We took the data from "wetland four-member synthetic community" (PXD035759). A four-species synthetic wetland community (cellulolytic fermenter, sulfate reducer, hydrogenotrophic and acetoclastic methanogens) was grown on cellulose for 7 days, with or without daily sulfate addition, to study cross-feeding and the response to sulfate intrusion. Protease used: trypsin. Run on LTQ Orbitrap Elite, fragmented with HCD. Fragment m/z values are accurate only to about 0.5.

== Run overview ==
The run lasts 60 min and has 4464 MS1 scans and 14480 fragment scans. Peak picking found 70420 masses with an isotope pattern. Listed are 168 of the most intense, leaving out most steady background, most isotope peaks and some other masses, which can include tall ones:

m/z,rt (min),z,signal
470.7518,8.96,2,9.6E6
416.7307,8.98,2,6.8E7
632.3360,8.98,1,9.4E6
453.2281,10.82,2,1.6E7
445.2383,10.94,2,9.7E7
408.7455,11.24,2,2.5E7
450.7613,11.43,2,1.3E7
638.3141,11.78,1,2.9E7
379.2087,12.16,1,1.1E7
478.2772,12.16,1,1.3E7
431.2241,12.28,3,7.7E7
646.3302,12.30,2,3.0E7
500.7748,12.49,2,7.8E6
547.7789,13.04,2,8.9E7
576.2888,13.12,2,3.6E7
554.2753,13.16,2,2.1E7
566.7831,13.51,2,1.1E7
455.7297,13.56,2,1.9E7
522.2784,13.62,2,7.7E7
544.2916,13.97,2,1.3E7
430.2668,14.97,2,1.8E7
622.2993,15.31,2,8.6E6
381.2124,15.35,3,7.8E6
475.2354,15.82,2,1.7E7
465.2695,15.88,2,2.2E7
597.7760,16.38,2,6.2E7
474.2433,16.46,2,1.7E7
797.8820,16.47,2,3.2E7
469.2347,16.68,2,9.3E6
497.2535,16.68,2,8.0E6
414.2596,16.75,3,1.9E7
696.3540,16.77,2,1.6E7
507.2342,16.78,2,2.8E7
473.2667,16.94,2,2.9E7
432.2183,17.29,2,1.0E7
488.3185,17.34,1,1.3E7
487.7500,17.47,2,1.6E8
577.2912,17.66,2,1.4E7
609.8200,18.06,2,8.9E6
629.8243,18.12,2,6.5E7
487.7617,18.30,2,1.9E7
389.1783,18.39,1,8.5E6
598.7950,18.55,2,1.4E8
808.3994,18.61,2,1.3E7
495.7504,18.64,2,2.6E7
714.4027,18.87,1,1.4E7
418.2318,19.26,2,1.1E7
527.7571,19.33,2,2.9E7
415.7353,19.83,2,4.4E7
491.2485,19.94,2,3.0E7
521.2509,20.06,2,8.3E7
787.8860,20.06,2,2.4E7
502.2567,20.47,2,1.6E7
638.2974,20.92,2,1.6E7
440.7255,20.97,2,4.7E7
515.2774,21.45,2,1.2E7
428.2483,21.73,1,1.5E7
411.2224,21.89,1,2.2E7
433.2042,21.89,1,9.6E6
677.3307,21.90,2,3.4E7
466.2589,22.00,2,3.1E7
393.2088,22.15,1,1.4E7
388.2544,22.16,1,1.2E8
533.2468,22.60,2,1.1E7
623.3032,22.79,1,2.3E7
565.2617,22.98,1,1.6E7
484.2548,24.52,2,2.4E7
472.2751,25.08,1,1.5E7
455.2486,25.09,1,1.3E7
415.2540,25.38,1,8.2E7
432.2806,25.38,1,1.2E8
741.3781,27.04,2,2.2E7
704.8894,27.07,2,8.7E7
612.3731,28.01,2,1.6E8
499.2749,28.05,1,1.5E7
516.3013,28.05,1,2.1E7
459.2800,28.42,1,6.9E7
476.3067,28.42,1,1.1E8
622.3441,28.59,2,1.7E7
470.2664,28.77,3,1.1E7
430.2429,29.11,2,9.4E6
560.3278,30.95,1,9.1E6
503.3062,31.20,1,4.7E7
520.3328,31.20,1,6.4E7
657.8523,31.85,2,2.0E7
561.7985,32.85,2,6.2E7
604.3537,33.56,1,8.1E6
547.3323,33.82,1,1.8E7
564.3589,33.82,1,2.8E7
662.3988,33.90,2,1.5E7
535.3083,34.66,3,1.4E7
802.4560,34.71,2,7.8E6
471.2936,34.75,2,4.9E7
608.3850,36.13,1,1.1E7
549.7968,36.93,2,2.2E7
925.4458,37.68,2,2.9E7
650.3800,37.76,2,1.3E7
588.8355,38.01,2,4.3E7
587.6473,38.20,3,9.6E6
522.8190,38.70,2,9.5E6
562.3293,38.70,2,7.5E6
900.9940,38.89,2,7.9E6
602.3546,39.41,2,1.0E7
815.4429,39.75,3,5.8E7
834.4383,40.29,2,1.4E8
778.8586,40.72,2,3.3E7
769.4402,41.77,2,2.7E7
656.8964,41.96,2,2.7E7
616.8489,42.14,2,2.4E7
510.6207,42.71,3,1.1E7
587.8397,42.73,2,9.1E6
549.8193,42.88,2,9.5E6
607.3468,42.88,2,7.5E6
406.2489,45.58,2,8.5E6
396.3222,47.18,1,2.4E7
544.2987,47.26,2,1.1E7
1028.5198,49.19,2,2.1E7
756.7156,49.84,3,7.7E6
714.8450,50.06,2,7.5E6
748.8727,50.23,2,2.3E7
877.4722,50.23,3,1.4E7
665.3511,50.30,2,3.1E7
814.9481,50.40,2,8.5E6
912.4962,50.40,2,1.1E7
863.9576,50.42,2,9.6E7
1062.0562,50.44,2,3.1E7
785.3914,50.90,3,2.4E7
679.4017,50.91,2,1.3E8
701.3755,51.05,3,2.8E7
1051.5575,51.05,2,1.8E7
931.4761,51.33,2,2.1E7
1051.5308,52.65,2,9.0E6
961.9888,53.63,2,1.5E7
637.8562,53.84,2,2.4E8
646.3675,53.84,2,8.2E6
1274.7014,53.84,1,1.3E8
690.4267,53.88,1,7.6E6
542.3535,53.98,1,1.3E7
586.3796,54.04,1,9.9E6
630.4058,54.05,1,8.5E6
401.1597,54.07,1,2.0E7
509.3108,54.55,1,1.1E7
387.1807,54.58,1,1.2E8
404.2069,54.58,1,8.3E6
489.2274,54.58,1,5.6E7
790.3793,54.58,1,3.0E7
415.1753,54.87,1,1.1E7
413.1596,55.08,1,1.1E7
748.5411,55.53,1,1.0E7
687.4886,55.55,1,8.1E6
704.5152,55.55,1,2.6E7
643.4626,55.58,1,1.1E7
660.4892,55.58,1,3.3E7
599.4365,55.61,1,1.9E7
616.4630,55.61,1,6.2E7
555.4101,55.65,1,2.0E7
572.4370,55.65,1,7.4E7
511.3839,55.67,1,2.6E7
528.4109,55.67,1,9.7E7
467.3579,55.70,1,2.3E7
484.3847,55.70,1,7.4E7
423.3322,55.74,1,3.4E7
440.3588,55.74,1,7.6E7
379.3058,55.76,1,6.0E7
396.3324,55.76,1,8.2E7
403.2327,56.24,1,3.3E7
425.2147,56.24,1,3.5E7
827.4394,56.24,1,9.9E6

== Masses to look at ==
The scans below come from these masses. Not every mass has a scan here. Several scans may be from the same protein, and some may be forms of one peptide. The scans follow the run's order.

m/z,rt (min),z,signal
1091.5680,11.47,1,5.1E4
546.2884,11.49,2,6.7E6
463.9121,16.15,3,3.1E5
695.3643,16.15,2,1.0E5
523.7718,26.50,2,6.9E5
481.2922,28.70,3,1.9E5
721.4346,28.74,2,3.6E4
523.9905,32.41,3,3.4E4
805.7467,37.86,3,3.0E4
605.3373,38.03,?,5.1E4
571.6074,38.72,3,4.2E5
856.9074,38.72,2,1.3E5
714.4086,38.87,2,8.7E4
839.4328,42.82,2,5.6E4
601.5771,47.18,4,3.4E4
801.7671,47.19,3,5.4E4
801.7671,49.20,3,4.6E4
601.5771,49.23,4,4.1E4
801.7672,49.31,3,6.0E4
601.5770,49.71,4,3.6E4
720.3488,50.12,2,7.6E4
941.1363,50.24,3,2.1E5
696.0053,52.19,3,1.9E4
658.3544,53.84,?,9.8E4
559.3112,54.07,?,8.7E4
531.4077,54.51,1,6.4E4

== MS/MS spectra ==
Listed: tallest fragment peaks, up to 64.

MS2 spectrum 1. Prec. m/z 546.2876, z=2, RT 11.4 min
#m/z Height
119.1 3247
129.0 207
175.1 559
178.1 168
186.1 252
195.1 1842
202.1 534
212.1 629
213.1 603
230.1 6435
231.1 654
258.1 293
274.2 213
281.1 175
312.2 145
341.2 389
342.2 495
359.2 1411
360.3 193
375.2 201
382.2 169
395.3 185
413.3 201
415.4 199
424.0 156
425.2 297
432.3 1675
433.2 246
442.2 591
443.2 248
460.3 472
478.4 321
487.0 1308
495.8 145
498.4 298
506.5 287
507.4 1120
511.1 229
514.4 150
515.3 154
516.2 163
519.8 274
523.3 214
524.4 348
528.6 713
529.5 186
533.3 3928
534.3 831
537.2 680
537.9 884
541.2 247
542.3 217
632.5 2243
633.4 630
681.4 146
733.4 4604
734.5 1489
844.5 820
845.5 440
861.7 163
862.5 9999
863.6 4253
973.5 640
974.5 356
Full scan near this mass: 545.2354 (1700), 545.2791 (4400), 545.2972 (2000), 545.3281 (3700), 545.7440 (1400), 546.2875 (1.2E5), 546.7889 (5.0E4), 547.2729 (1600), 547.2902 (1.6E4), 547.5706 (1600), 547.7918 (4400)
Suggested sequence: TQETVTGTVR
Confidence: 0.99
Labelled peaks: 175.1 is y1+ | 274.2 is y2+ | 375.2 is y3+ | 432.3 is y4+ | 533.3 is y5+ | 632.5 is y6+ | 733.4 is y7+ | 862.5 is y8+ | 230.1 is b2+ | 359.2 is b3+ | 460.3 is b4+ | 515.3 is y5-H2O+ | 844.5 is y8-H2O+ | 973.5 is y9-NH3+ | 487.0 is y9-H2O++ | 212.1 is b2-H2O+ | 341.2 is b3-H2O+ | 342.2 is b3-NH3+ | 442.2 is b4-H2O+ | 541.2 is b5-H2O+ | 202.1 is a2+ | 360.3 is b3+ isotope | 433.2 is y4+ isotope | 534.3 is y5+ isotope | 633.4 is y6+ isotope | 734.5 is y7+ isotope | 863.6 is y8+ isotope | 974.5 is y9-NH3+ isotope

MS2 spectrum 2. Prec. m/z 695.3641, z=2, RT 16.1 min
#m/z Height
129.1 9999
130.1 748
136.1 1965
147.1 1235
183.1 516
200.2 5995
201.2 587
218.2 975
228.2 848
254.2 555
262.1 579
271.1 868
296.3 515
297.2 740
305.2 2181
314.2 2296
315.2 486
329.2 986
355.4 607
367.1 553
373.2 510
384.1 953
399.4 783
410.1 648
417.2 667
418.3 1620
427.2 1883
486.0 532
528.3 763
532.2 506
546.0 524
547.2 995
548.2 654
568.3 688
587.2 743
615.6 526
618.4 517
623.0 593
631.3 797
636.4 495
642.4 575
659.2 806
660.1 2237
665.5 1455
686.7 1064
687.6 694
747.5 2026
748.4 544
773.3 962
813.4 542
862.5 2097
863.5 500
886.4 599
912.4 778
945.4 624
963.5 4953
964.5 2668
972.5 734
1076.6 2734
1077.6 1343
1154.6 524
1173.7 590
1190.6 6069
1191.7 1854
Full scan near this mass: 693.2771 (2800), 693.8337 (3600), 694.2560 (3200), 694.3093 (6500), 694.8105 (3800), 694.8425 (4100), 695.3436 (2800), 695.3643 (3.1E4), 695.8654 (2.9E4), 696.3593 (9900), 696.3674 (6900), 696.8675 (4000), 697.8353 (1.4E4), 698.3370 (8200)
Suggested sequence: AKNITDEAEISAK
Confidence: 0.99
Labelled peaks: 147.1 is y1+ | 218.2 is y2+ | 305.2 is y3+ | 418.3 is y4+ | 618.4 is y6+ | 747.5 is y7+ | 862.5 is y8+ | 963.5 is y9+ | 1076.6 is y10+ | 1190.6 is y11+ | 660.1 is y12++ | 200.2 is b2+ | 314.2 is b3+ | 427.2 is b4+ | 528.3 is b5+ | 972.5 is b9+ | 129.1 is y1-H2O+ | 945.4 is y9-H2O+ | 1173.7 is y11-NH3+ | 183.1 is b2-NH3+ | 296.3 is b3-H2O+ | 297.2 is b3-NH3+ | 410.1 is b4-NH3+ | 1154.6 is b11-H2O+ | 399.4 is a4+ | 686.7 is p-H2O++ | 748.4 is y7+ isotope | 863.5 is y8+ isotope | 964.5 is y9+ isotope | 1077.6 is y10+ isotope | 1191.7 is y11+ isotope

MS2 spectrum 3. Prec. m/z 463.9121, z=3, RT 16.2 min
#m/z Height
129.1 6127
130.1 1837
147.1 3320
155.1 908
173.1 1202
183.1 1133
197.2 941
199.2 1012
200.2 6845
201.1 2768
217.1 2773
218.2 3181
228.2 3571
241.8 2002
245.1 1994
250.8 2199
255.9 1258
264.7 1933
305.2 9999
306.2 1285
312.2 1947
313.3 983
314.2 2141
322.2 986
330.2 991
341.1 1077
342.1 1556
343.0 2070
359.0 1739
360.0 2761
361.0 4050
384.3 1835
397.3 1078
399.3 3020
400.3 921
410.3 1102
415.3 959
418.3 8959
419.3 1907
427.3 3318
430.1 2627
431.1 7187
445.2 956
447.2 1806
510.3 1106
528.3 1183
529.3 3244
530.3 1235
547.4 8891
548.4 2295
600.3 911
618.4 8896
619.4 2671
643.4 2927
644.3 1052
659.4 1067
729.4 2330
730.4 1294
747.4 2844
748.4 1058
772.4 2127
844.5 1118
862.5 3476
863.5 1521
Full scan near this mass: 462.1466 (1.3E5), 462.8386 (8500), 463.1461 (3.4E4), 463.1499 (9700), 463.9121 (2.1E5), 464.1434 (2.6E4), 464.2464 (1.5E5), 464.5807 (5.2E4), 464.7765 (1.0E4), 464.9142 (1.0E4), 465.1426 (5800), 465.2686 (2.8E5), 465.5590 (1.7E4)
Same neutral mass as scan 2, in a different charge state and at about the same time. Shared peaks include that scan's b5+, y1+, y2+, y3+, y4+, y6+, y7+ and y8+.
Suggested sequence: AKNITDEAEISAK
Confidence: 0.99
Labelled peaks: 147.1 is y1+ | 218.2 is y2+ | 305.2 is y3+ | 418.3 is y4+ | 547.4 is y5+ | 618.4 is y6+ | 747.4 is y7+ | 862.5 is y8+ | 200.2 is b2+ | 314.2 is b3+ | 427.3 is b4+ | 528.3 is b5+ | 264.7 is b5++ | 643.4 is b6+ | 322.2 is b6++ | 772.4 is b7+ | 129.1 is y1-H2O+ | 183.1 is b2-NH3+ | 410.3 is b4-NH3+ | 510.3 is b5-H2O+ | 419.3 is y4+ isotope | 548.4 is y5+ isotope | 619.4 is y6+ isotope | 644.3 is b6+ isotope | 748.4 is y7+ isotope | 863.5 is y8+ isotope

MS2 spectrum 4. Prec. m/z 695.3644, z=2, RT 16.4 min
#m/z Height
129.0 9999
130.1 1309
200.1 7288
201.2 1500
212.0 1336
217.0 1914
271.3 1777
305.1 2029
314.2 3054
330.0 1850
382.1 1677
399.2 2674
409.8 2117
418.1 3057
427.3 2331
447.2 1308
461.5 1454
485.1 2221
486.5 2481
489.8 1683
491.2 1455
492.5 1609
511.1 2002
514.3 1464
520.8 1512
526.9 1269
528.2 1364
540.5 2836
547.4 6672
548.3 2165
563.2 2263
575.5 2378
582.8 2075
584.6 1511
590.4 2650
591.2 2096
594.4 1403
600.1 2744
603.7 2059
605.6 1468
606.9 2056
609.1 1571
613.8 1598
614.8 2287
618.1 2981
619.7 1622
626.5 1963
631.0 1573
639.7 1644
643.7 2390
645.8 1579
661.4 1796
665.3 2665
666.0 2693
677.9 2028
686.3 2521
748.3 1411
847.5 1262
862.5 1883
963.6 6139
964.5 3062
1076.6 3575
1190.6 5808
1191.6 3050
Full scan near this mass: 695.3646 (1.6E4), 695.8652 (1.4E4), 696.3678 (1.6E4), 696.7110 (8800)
Same neutral mass as scan 3, at another charge and at about the same time. The peaks in common include scan 3's b2+, b3+, b4+, b5+, y3+, y4+, y5+ and y8+.
Suggested sequence: AKNITDEAEISAK
Confidence: 0.99
Labelled peaks: 305.1 is y3+ | 418.1 is y4+ | 547.4 is y5+ | 862.5 is y8+ | 963.6 is y9+ | 1076.6 is y10+ | 1190.6 is y11+ | 200.1 is b2+ | 314.2 is b3+ | 427.3 is b4+ | 528.2 is b5+ | 129.0 is y1-H2O+ | 399.2 is a4+ | 686.3 is p-H2O++ | 548.3 is y5+ isotope | 964.5 is y9+ isotope | 1191.6 is y11+ isotope

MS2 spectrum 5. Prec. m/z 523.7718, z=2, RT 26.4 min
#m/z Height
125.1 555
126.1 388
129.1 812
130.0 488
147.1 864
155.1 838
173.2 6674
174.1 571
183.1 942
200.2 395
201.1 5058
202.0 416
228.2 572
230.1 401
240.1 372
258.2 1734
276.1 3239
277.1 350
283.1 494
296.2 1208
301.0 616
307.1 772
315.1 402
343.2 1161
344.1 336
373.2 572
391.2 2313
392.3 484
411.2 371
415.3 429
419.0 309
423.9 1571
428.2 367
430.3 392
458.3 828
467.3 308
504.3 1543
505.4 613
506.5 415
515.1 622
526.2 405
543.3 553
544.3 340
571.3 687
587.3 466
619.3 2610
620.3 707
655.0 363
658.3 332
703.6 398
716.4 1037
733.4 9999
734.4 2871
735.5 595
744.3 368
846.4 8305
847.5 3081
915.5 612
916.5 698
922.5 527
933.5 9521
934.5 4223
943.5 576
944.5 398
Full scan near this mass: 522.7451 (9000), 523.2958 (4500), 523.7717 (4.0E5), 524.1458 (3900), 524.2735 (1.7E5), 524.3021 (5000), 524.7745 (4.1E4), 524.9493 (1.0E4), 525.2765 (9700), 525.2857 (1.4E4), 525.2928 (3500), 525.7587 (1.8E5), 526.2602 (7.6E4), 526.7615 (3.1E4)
Suggested sequence: LSINDIDEK
Confidence: 0.99
Labelled peaks: 147.1 is y1+ | 276.1 is y2+ | 391.2 is y3+ | 504.3 is y4+ | 619.3 is y5+ | 733.4 is y6+ | 846.4 is y7+ | 423.9 is y7++ | 933.5 is y8+ | 467.3 is y8++ | 201.1 is b2+ | 428.2 is b4+ | 543.3 is b5+ | 129.1 is y1-H2O+ | 258.2 is y2-H2O+ | 373.2 is y3-H2O+ | 716.4 is y6-NH3+ | 915.5 is y8-H2O+ | 916.5 is y8-NH3+ | 458.3 is y8-H2O++ | 183.1 is b2-H2O+ | 296.2 is b3-H2O+ | 411.2 is b4-NH3+ | 526.2 is b5-NH3+ | 173.2 is a2+ | 392.3 is y3+ isotope | 505.4 is y4+ isotope | 620.3 is y5+ isotope | 734.4 is y6+ isotope | 847.5 is y7+ isotope | 934.5 is y8+ isotope

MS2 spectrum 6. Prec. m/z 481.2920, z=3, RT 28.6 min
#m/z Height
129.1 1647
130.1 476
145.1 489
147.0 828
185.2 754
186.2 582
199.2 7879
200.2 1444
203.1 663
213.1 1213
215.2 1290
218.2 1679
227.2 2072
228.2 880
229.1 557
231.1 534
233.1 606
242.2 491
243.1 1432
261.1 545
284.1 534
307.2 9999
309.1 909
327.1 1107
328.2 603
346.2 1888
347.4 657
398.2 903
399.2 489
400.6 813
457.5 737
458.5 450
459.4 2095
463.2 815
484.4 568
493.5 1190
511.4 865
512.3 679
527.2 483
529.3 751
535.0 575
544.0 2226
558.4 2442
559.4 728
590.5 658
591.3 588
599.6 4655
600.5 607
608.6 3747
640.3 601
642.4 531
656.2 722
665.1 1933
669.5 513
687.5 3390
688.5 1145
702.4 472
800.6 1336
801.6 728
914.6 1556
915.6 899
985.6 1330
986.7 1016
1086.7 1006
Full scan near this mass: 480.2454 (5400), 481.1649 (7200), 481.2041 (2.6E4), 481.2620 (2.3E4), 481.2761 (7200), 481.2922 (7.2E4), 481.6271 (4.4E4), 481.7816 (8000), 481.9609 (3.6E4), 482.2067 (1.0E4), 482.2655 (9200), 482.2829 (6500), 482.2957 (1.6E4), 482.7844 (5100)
Suggested sequence: IIETANLEVIKAK
Confidence: 0.99
Labelled peaks: 147.0 is y1+ | 218.2 is y2+ | 346.2 is y3+ | 459.4 is y4+ | 558.4 is y5+ | 687.5 is y6+ | 800.6 is y7+ | 914.6 is y8+ | 985.6 is y9+ | 493.5 is y9++ | 1086.7 is y10+ | 544.0 is y10++ | 608.6 is y11++ | 665.1 is y12++ | 227.2 is b2+ | 642.4 is b6+ | 129.1 is y1-H2O+ | 599.6 is y11-H2O++ | 199.2 is a2+ | 559.4 is y5+ isotope | 688.5 is y6+ isotope | 801.6 is y7+ isotope | 915.6 is y8+ isotope | 986.7 is y9+ isotope

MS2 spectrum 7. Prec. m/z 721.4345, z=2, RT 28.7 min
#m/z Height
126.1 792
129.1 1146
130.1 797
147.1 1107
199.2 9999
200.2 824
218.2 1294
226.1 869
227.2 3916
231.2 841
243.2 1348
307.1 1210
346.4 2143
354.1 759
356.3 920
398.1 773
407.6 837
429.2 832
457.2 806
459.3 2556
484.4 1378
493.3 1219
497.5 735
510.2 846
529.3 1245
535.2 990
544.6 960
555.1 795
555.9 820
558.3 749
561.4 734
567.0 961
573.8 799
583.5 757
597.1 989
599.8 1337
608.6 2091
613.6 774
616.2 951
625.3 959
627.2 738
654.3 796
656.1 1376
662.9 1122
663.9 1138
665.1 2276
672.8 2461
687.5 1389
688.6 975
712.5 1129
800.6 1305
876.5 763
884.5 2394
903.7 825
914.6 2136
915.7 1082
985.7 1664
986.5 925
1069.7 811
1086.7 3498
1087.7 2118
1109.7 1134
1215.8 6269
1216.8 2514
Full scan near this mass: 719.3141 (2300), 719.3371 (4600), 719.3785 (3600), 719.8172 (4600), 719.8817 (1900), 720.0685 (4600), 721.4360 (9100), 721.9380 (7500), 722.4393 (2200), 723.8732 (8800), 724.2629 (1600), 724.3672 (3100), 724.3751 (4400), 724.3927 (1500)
The same neutral mass as scan 6, at another charge and at about the same time. Recurring here: that scan's y6+, y7+, y8+, y9+, y9++, y10+, y11++ and y12++.
Suggested sequence: IIETANLEVIKAK
Confidence: 0.99
Labelled peaks: 147.1 is y1+ | 218.2 is y2+ | 346.4 is y3+ | 459.3 is y4+ | 558.3 is y5+ | 687.5 is y6+ | 800.6 is y7+ | 914.6 is y8+ | 985.7 is y9+ | 493.3 is y9++ | 1086.7 is y10+ | 1215.8 is y11+ | 608.6 is y11++ | 665.1 is y12++ | 227.2 is b2+ | 356.3 is b3+ | 884.5 is b8+ | 1069.7 is y10-NH3+ | 199.2 is a2+ | 712.5 is p-H2O++ | 915.7 is y8+ isotope | 986.5 is y9+ isotope | 1087.7 is y10+ isotope | 1216.8 is y11+ isotope

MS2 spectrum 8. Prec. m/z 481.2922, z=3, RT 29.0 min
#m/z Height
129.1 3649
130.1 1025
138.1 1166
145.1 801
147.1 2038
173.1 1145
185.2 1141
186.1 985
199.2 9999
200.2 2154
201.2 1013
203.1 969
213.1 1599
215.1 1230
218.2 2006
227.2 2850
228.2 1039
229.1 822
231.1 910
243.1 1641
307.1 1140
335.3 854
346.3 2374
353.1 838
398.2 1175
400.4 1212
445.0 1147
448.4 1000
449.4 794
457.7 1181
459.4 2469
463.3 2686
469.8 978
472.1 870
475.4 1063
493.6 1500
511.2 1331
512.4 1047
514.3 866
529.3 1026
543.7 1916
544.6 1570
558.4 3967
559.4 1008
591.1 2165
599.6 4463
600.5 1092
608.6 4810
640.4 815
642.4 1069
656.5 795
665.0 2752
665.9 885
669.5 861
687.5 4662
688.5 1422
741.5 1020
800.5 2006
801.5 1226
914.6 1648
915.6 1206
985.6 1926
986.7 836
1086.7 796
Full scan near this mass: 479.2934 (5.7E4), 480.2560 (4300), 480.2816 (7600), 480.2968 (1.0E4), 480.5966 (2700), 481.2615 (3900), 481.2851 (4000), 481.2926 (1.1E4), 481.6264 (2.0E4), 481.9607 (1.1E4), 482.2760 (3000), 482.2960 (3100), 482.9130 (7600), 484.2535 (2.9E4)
The same neutral mass as scan 7, at another charge and at about the same time. Shared peaks include that scan's y6+, y7+, y8+, y9+, y9++, y10+, y11++ and y12++.
Suggested sequence: IIETANLEVIKAK
Confidence: 0.99
Labelled peaks: 147.1 is y1+ | 218.2 is y2+ | 346.3 is y3+ | 459.4 is y4+ | 558.4 is y5+ | 687.5 is y6+ | 800.5 is y7+ | 914.6 is y8+ | 457.7 is y8++ | 985.6 is y9+ | 493.6 is y9++ | 1086.7 is y10+ | 608.6 is y11++ | 665.0 is y12++ | 227.2 is b2+ | 642.4 is b6+ | 129.1 is y1-H2O+ | 669.5 is y6-H2O+ | 199.2 is a2+ | 475.4 is p-H2O+++ | 559.4 is y5+ isotope | 688.5 is y6+ isotope | 801.5 is y7+ isotope | 915.6 is y8+ isotope | 986.7 is y9+ isotope

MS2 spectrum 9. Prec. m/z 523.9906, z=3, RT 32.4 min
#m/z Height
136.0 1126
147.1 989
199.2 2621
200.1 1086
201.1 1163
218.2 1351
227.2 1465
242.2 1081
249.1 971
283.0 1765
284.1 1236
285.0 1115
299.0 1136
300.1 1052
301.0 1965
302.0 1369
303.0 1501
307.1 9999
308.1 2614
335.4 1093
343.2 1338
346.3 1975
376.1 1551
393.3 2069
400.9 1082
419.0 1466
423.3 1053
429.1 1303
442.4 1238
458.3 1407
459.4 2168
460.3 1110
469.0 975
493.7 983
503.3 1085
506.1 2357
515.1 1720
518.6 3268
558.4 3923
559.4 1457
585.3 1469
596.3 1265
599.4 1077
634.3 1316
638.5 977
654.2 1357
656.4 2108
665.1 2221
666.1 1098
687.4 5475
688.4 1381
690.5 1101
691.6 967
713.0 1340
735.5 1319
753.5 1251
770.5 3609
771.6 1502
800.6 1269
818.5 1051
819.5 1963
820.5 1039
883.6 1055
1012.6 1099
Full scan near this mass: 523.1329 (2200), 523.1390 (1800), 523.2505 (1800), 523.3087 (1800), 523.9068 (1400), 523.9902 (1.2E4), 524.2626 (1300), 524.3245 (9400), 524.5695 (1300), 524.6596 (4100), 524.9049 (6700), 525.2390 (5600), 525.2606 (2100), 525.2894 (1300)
Relative to scan 8, the neutral mass is about 128.10 Da heavier. Shared peaks include scan 8's y1+, y2+, y3+, y4+, y5+, y6+, y7+ and y12++. Shifted by that mass: scan 8's b6+ to 770.5 (b7+ here).
Suggested sequence: KIIETANLEVIKAK
Confidence: 0.99
Labelled peaks: 147.1 is y1+ | 218.2 is y2+ | 346.3 is y3+ | 459.4 is y4+ | 558.4 is y5+ | 687.4 is y6+ | 800.6 is y7+ | 400.9 is y7++ | 665.1 is y12++ | 242.2 is b2+ | 585.3 is b5+ | 770.5 is b7+ | 883.6 is b8+ | 1012.6 is b9+ | 559.4 is y5+ isotope | 688.4 is y6+ isotope | 771.6 is b7+ isotope

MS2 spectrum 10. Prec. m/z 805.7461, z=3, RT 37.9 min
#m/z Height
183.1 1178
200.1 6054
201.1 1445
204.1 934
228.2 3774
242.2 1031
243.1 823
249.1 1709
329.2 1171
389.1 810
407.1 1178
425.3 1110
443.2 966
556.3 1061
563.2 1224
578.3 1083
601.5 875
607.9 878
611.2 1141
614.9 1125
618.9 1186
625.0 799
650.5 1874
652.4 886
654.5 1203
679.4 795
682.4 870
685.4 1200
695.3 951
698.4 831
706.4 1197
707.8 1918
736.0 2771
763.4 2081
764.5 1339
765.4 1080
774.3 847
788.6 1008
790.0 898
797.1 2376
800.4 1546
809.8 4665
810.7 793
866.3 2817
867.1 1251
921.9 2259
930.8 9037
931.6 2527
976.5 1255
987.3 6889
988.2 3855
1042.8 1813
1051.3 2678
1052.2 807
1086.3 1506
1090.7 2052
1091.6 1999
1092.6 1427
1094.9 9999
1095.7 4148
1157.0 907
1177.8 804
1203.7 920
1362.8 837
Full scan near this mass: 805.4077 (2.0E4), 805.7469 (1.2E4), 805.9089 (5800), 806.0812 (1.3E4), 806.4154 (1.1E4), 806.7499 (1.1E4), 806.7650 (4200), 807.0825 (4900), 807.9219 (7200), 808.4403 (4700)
Suggested sequence: NLSQIELFGGGAHGQTQVSSTVGK
Confidence: 0.99
Labelled peaks: 204.1 is y2+ | 578.3 is y6+ | 614.9 is y12++ | 650.5 is y13++ | 707.8 is y15++ | 736.0 is y16++ | 809.8 is y17++ | 866.3 is y18++ | 930.8 is y19++ | 987.3 is y20++ | 1051.3 is y21++ | 1094.9 is y22++ | 228.2 is b2+ | 443.2 is b4+ | 556.3 is b5+ | 685.4 is b6+ | 425.3 is b4-H2O+ | 682.4 is b14-H2O++ | 797.1 is b16-H2O++ | 200.1 is a2+

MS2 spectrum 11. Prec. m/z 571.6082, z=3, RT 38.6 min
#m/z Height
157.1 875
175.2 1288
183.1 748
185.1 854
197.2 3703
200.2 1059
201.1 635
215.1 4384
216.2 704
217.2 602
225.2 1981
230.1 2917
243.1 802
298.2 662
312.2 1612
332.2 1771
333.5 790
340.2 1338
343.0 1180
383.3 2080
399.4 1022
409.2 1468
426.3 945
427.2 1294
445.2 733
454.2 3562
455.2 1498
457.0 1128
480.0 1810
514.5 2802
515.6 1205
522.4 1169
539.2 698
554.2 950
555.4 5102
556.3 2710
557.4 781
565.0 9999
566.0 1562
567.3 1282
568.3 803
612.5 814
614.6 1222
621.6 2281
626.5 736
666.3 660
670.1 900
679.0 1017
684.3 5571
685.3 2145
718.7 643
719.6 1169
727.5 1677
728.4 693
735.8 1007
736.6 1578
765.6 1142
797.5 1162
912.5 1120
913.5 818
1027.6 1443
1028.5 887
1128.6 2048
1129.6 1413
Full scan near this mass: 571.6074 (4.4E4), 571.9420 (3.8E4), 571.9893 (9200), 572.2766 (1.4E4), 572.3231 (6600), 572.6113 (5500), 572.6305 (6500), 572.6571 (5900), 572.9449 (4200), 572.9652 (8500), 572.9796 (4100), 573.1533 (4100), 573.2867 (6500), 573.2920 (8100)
Suggested sequence: ELDNITDDIETAAHR
Confidence: 0.99
Labelled peaks: 175.2 is y1+ | 312.2 is y2+ | 383.3 is y3+ | 454.2 is y4+ | 555.4 is y5+ | 684.3 is y6+ | 797.5 is y7+ | 399.4 is y7++ | 912.5 is y8+ | 457.0 is y8++ | 1027.6 is y9+ | 514.5 is y9++ | 1128.6 is y10+ | 565.0 is y10++ | 735.8 is y13++ | 243.1 is b2+ | 612.5 is y11-H2O++ | 225.2 is b2-H2O+ | 340.2 is b3-H2O+ | 567.3 is b5-H2O+ | 215.1 is a2+ | 621.6 is y11++ or b11-H2O++ | 685.3 is y6+ isotope | 913.5 is y8+ isotope | 1028.5 is y9+ isotope | 1129.6 is y10+ isotope

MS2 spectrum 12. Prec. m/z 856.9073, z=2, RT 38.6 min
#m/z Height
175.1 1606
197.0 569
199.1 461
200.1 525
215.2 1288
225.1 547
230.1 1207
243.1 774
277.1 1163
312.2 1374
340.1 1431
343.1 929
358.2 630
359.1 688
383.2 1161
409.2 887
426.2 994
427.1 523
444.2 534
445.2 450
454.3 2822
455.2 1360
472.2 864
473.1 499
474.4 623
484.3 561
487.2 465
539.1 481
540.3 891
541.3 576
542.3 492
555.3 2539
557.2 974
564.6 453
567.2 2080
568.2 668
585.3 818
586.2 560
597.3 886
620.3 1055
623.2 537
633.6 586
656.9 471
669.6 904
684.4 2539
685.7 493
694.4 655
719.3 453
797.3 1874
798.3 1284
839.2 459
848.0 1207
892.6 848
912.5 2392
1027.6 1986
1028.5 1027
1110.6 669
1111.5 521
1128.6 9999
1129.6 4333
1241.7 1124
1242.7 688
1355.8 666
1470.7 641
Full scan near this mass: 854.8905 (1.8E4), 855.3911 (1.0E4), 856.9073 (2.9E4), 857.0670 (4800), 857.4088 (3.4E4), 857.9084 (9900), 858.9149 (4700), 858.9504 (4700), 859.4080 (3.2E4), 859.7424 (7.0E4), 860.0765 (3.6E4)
The same neutral mass as scan 11, at another charge and at about the same time. Recurring here: scan 11's y2+, y3+, y5+, y6+, y7+, y8+, y9+ and y10+.
Suggested sequence: ELDNITDDIETAAHR
Confidence: 0.99
Labelled peaks: 175.1 is y1+ | 312.2 is y2+ | 383.2 is y3+ | 555.3 is y5+ | 684.4 is y6+ | 797.3 is y7+ | 912.5 is y8+ | 1027.6 is y9+ | 1128.6 is y10+ | 1241.7 is y11+ | 1470.7 is y13+ | 243.1 is b2+ | 358.2 is b3+ | 472.2 is b4+ | 585.3 is b5+ | 1110.6 is y10-H2O+ | 669.6 is y12-H2O++ | 225.1 is b2-H2O+ | 340.1 is b3-H2O+ | 567.2 is b5-H2O+ | 215.2 is a2+ | 444.2 is a4+ | 454.3 is y4+ or b4-H2O+ | 848.0 is p-H2O++ | 1028.5 is y9+ isotope | 1129.6 is y10+ isotope

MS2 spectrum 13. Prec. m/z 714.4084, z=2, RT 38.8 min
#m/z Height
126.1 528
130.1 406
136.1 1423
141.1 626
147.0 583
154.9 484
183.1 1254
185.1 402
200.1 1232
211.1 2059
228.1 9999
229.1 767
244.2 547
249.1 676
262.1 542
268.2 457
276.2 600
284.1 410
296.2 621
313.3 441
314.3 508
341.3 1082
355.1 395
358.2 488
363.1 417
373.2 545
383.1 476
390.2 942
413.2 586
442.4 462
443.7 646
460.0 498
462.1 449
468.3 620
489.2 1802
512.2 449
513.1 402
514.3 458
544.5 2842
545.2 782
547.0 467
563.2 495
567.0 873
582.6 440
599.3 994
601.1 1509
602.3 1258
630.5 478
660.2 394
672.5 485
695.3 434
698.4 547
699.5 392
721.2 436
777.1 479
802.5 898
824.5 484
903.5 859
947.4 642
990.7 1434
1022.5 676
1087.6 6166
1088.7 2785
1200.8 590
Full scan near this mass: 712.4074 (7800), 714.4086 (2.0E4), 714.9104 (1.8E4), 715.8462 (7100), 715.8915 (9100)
Suggested sequence: LNLPSTSIIVQDK
Confidence: 0.99
Labelled peaks: 147.0 is y1+ | 262.1 is y2+ | 390.2 is y3+ | 489.2 is y4+ | 358.2 is y6++ | 802.5 is y7+ | 903.5 is y8+ | 990.7 is y9+ | 1087.6 is y10+ | 544.5 is y10++ | 1200.8 is y11+ | 601.1 is y11++ | 228.1 is b2+ | 341.3 is b3+ | 130.1 is y1-NH3+ | 244.2 is y2-H2O+ | 373.2 is y3-NH3+ | 698.4 is y6-NH3+ | 211.1 is b2-NH3+ | 200.1 is a2+ | 313.3 is a3+ | 1088.7 is y10+ isotope

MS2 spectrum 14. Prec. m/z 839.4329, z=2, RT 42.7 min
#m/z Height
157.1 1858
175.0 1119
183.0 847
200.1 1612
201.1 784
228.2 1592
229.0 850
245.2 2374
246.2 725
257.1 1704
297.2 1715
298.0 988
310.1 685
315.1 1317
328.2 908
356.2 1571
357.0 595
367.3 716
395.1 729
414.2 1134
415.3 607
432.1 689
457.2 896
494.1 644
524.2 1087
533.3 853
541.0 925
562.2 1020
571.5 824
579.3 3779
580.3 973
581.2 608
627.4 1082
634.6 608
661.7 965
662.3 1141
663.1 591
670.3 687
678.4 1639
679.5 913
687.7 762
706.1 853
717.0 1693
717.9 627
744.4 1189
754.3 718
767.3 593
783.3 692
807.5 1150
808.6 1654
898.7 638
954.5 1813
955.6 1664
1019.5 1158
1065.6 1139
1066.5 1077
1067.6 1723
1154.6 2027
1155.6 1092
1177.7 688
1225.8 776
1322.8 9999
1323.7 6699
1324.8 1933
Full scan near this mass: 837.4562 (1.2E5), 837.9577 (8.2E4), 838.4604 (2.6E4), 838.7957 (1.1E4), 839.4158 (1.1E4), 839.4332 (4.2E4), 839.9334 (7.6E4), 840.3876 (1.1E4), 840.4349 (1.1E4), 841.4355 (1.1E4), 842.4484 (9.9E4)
Suggested sequence: VGAQPASLFEVPSGYR
Confidence: 0.99
Labelled peaks: 175.0 is y1+ | 395.1 is y3+ | 579.3 is y5+ | 678.4 is y6+ | 807.5 is y7+ | 954.5 is y8+ | 1067.6 is y9+ | 1154.6 is y10+ | 1225.8 is y11+ | 1322.8 is y12+ | 662.3 is y12++ | 157.1 is b2+ | 228.2 is b3+ | 356.2 is b4+ | 524.2 is b6+ | 200.1 is a3+ | 328.2 is a4+ | 580.3 is y5+ isotope | 679.5 is y6+ isotope | 1155.6 is y10+ isotope | 1323.7 is y12+ isotope

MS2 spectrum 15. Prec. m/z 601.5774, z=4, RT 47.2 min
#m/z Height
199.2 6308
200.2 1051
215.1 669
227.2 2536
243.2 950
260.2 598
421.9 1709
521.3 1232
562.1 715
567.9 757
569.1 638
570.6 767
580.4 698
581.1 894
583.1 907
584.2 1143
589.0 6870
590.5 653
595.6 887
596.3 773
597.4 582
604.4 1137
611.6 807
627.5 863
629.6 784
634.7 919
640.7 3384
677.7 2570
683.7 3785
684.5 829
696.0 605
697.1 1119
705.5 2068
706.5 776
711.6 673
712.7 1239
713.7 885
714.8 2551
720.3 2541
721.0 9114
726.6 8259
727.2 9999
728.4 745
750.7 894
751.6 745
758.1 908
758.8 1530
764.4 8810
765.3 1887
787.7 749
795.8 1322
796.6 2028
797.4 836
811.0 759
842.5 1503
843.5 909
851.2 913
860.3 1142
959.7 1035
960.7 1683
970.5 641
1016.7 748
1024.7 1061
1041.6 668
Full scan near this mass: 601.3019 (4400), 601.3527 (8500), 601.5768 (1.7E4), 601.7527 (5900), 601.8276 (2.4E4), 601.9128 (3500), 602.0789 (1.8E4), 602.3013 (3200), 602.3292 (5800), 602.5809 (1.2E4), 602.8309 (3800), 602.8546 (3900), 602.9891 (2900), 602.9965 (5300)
Suggested sequence: ILEESLQHSIIVAQHTSEQIK
Confidence: 0.99
Labelled peaks: 260.2 is y2+ | 604.4 is y5+ | 705.5 is y6+ | 842.5 is y7+ | 421.9 is y7++ | 970.5 is y8+ | 1041.6 is y9+ | 521.3 is y9++ | 627.5 is y11++ | 860.3 is y15++ | 611.6 is y16+++ | 640.7 is y17+++ | 1024.7 is y18++ | 726.6 is y19+++ | 764.4 is y20+++ | 227.2 is b2+ | 851.2 is y15-H2O++ | 199.2 is a2+ | 243.2 is y2-NH3+ or b4++ | 683.7 is y18+++ or y12++ | 706.5 is y6+ isotope | 843.5 is y7+ isotope

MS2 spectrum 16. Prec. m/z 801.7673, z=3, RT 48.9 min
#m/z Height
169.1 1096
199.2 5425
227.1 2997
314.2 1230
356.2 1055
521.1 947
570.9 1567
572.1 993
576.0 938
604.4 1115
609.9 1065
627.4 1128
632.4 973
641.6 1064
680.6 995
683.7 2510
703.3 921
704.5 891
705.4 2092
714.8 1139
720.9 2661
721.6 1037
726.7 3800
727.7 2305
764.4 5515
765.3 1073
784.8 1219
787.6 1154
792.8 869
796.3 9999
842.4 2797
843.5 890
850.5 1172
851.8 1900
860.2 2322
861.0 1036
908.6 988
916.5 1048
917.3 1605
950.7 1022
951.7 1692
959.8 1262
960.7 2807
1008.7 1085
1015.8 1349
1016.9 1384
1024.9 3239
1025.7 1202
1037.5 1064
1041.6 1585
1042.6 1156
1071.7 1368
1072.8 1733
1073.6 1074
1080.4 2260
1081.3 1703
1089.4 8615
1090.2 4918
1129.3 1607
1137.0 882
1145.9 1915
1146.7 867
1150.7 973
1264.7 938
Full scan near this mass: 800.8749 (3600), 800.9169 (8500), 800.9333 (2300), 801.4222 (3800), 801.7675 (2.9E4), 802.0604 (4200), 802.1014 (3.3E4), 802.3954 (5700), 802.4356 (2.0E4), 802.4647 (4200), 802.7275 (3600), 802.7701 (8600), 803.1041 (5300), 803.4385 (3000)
Same neutral mass as scan 15, at another charge, but 2 min later. Shared peaks include that scan's y6+, y7+, y9+, y11++, y15++, y18++, y19+++ and y20+++.
Suggested sequence: ILEESLQHSIIVAQHTSEQIK
Confidence: 0.99
Labelled peaks: 604.4 is y5+ | 705.4 is y6+ | 842.4 is y7+ | 1041.6 is y9+ | 570.9 is y10++ | 627.4 is y11++ | 860.2 is y15++ | 916.5 is y16++ | 1024.9 is y18++ | 1089.4 is y19++ | 726.7 is y19+++ | 1145.9 is y20++ | 764.4 is y20+++ | 227.1 is b2+ | 356.2 is b3+ | 950.7 is b8+ | 1037.5 is b9+ | 1150.7 is b10+ | 576.0 is b10++ | 632.4 is b11++ | 1008.7 is b18++ | 1072.8 is b19++ | 1129.3 is b20++ | 199.2 is a2+ | 683.7 is y18+++ or y12++ | 843.5 is y7+ isotope | 1042.6 is y9+ isotope

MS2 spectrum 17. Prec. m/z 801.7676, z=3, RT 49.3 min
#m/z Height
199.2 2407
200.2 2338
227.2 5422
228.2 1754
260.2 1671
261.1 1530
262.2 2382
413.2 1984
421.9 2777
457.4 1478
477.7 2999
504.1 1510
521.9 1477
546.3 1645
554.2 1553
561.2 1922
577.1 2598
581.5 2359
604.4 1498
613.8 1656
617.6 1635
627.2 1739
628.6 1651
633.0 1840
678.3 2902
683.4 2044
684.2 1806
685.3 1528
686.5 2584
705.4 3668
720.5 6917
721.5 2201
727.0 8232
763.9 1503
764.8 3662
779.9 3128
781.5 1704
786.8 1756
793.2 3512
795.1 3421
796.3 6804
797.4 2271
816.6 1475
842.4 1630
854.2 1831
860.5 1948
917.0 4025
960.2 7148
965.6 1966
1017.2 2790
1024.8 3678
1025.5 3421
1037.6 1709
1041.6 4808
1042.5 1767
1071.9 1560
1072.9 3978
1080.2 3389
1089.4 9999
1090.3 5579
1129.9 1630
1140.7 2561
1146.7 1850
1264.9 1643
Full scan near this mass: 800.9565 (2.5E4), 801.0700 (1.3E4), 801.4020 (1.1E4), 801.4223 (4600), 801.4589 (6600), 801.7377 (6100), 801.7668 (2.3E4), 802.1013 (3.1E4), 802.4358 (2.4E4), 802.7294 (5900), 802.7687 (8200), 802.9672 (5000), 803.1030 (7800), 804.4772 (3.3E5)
Same neutral mass as scan 15, in a different charge state, but 2 min later. Shared peaks include scan 15's b2+, y2+, y5+, y6+, y7+, y7++, y9+ and y18++.
Suggested sequence: ILEESLQHSIIVAQHTSEQIK
Confidence: 0.99
Labelled peaks: 260.2 is y2+ | 604.4 is y5+ | 705.4 is y6+ | 842.4 is y7+ | 421.9 is y7++ | 1041.6 is y9+ | 1140.7 is y10+ | 917.0 is y16++ | 960.2 is y17++ | 1024.8 is y18++ | 1089.4 is y19++ | 227.2 is b2+ | 1037.6 is b9+ | 781.5 is b14++ | 1072.9 is b19++ | 554.2 is b5-H2O+ | 199.2 is a2+ | 1042.5 is y9+ isotope

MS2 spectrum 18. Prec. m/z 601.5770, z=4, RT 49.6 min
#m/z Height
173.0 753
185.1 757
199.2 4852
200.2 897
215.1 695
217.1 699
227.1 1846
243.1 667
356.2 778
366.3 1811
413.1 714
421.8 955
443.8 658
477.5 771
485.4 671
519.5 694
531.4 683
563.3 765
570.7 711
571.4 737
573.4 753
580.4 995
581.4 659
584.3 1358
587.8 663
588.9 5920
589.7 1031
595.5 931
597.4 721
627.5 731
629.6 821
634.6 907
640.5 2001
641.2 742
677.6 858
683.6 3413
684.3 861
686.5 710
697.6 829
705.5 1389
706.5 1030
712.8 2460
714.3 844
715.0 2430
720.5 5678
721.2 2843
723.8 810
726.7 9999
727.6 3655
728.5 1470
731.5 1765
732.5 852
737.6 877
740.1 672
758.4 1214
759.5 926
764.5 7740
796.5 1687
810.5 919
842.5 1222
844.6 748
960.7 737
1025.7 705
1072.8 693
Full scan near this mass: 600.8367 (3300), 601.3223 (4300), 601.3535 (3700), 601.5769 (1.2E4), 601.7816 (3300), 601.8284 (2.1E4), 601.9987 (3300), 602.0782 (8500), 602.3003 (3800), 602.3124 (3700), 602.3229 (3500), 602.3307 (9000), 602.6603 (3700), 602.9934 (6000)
Same neutral mass as scan 16, in a different charge state. Recurring here: scan 16's b3+, b19++, y6+, y7+, y10++, y11++, y19+++ and y20+++.
Suggested sequence: ILEESLQHSIIVAQHTSEQIK
Confidence: 0.99
Labelled peaks: 705.5 is y6+ | 842.5 is y7+ | 421.8 is y7++ | 570.7 is y10++ | 627.5 is y11++ | 684.3 is y12++ | 640.5 is y17+++ | 726.7 is y19+++ | 764.5 is y20+++ | 227.1 is b2+ | 356.2 is b3+ | 485.4 is b4+ | 519.5 is b9++ | 1072.8 is b19++ | 199.2 is a2+

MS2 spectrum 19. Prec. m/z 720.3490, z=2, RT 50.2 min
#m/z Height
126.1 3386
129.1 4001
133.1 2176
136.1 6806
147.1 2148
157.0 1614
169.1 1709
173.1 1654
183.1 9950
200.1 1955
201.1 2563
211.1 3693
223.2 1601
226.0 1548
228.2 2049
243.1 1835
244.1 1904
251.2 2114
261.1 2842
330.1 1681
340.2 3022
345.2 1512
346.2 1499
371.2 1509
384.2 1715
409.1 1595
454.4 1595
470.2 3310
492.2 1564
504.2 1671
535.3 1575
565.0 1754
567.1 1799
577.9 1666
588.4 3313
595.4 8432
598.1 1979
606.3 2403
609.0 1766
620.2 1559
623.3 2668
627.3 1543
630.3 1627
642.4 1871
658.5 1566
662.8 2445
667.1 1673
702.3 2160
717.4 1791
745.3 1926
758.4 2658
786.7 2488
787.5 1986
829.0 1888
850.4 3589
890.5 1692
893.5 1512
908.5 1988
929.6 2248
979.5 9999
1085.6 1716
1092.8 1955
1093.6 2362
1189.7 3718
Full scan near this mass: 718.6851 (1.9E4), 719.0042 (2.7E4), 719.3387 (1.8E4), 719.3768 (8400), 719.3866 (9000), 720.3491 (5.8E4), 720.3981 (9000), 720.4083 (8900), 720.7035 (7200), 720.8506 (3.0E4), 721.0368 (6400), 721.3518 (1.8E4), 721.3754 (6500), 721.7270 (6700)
Suggested sequence: YSPIEMMDVLNK
Confidence: 0.99
Labelled peaks: 147.1 is y1+ | 261.1 is y2+ | 588.4 is y5+ | 850.4 is y7+ | 979.5 is y8+ | 1189.7 is y10+ | 595.4 is y10++ | 251.2 is b2+ | 129.1 is y1-H2O+ | 243.1 is y2-H2O+ | 244.1 is y2-NH3+ | 330.1 is b3-H2O+ | 223.2 is a2+

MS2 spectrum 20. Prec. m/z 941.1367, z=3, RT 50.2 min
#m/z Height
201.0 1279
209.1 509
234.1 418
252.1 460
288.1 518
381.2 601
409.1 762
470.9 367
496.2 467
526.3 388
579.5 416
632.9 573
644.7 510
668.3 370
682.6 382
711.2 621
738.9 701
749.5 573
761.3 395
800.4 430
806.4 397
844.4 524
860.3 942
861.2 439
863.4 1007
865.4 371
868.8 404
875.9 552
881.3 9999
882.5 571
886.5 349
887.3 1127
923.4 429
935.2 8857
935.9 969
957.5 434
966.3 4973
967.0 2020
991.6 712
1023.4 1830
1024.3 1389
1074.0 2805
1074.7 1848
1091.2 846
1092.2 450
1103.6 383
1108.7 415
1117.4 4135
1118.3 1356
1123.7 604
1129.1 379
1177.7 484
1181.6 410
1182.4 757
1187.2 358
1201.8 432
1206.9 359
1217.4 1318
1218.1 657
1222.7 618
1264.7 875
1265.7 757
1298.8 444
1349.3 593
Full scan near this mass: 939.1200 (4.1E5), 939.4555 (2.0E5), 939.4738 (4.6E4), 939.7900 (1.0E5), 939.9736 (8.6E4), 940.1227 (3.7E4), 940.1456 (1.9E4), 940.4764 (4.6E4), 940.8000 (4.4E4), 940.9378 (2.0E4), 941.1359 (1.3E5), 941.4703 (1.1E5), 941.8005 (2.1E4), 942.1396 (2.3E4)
Suggested sequence: none found

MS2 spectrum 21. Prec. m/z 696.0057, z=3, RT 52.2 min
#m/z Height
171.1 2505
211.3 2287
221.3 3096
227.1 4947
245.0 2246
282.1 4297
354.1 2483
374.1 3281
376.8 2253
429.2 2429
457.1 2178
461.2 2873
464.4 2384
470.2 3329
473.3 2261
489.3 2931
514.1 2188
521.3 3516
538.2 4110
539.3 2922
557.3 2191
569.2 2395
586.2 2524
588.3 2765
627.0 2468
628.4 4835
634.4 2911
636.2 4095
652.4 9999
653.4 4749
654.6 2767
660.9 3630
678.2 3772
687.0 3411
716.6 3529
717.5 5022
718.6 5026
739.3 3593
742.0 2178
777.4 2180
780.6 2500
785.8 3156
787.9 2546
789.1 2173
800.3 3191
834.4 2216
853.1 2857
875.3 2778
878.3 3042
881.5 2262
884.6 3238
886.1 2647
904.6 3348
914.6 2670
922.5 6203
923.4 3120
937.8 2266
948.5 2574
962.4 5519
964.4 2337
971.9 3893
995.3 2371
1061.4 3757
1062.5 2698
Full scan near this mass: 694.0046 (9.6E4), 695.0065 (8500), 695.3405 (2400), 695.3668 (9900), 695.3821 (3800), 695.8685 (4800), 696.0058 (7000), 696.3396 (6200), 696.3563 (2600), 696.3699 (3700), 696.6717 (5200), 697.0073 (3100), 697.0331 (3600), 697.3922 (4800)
Suggested sequence: none found

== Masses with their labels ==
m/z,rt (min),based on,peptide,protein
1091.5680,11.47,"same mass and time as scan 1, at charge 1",TQETVTGTVR,argG
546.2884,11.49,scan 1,TQETVTGTVR,argG
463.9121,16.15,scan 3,AKNITDEAEISAK,DivIVA family protein (B8I1U6)
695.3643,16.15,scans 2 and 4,AKNITDEAEISAK,DivIVA family protein (B8I1U6)
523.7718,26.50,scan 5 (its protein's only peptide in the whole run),LSINDIDEK,Isoprenyl transferase (B8I6D7) (rests on one peptide)
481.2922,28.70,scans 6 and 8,IIETANLEVIKAK,DivIVA family protein (B8I1U6)
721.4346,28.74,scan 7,IIETANLEVIKAK,DivIVA family protein (B8I1U6)
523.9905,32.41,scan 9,KIIETANLEVIKAK,DivIVA family protein (B8I1U6)
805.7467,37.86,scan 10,NLSQIELFGGGAHGQTQVSSTVGK,prfC
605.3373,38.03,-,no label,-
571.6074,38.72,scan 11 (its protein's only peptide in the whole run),ELDNITDDIETAAHR,Phosphate transport regulator (B8I430) (rests on one peptide)
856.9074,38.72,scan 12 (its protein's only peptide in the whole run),ELDNITDDIETAAHR,Phosphate transport regulator (B8I430) (rests on one peptide)
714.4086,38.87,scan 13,LNLPSTSIIVQDK,prfC
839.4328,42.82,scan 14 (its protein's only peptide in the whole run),VGAQPASLFEVPSGYR,DUF4412 domain-containing protein (A0A0H3AAN7) (rests on one peptide)
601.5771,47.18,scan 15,ILEESLQHSIIVAQHTSEQIK,DivIVA family protein (B8I1U6)
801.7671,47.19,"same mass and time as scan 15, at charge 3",ILEESLQHSIIVAQHTSEQIK,DivIVA family protein (B8I1U6)
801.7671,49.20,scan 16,ILEESLQHSIIVAQHTSEQIK,DivIVA family protein (B8I1U6)
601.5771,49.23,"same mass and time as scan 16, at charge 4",ILEESLQHSIIVAQHTSEQIK,DivIVA family protein (B8I1U6)
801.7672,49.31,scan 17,ILEESLQHSIIVAQHTSEQIK,DivIVA family protein (B8I1U6)
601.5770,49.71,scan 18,ILEESLQHSIIVAQHTSEQIK,DivIVA family protein (B8I1U6)
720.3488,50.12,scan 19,YSPIEMMDVLNK,argG
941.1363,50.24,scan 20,no label,-
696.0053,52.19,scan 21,no label,-
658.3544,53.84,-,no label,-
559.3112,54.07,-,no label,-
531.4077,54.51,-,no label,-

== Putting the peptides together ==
- Scans 1 and 19: 2 peptides of Argininosuccinate synthase (argG, B8I1A1). These scans cover residues 237-248 and 333-342 of its 404 residues.
- Scans 2, 3, 4, 6, 7, 8, 9, 15, 16, 17 and 18: 4 peptides of DivIVA family protein (Ccel_3443, B8I1U6). These scans cover residues 63-83 and 90-116 of its 154 residues.
- Scans 10 and 13: 2 peptides of Peptide chain release factor 3 (prfC, B8I1W2). These scans cover residues 188-211 and 489-501 of its 539 residues.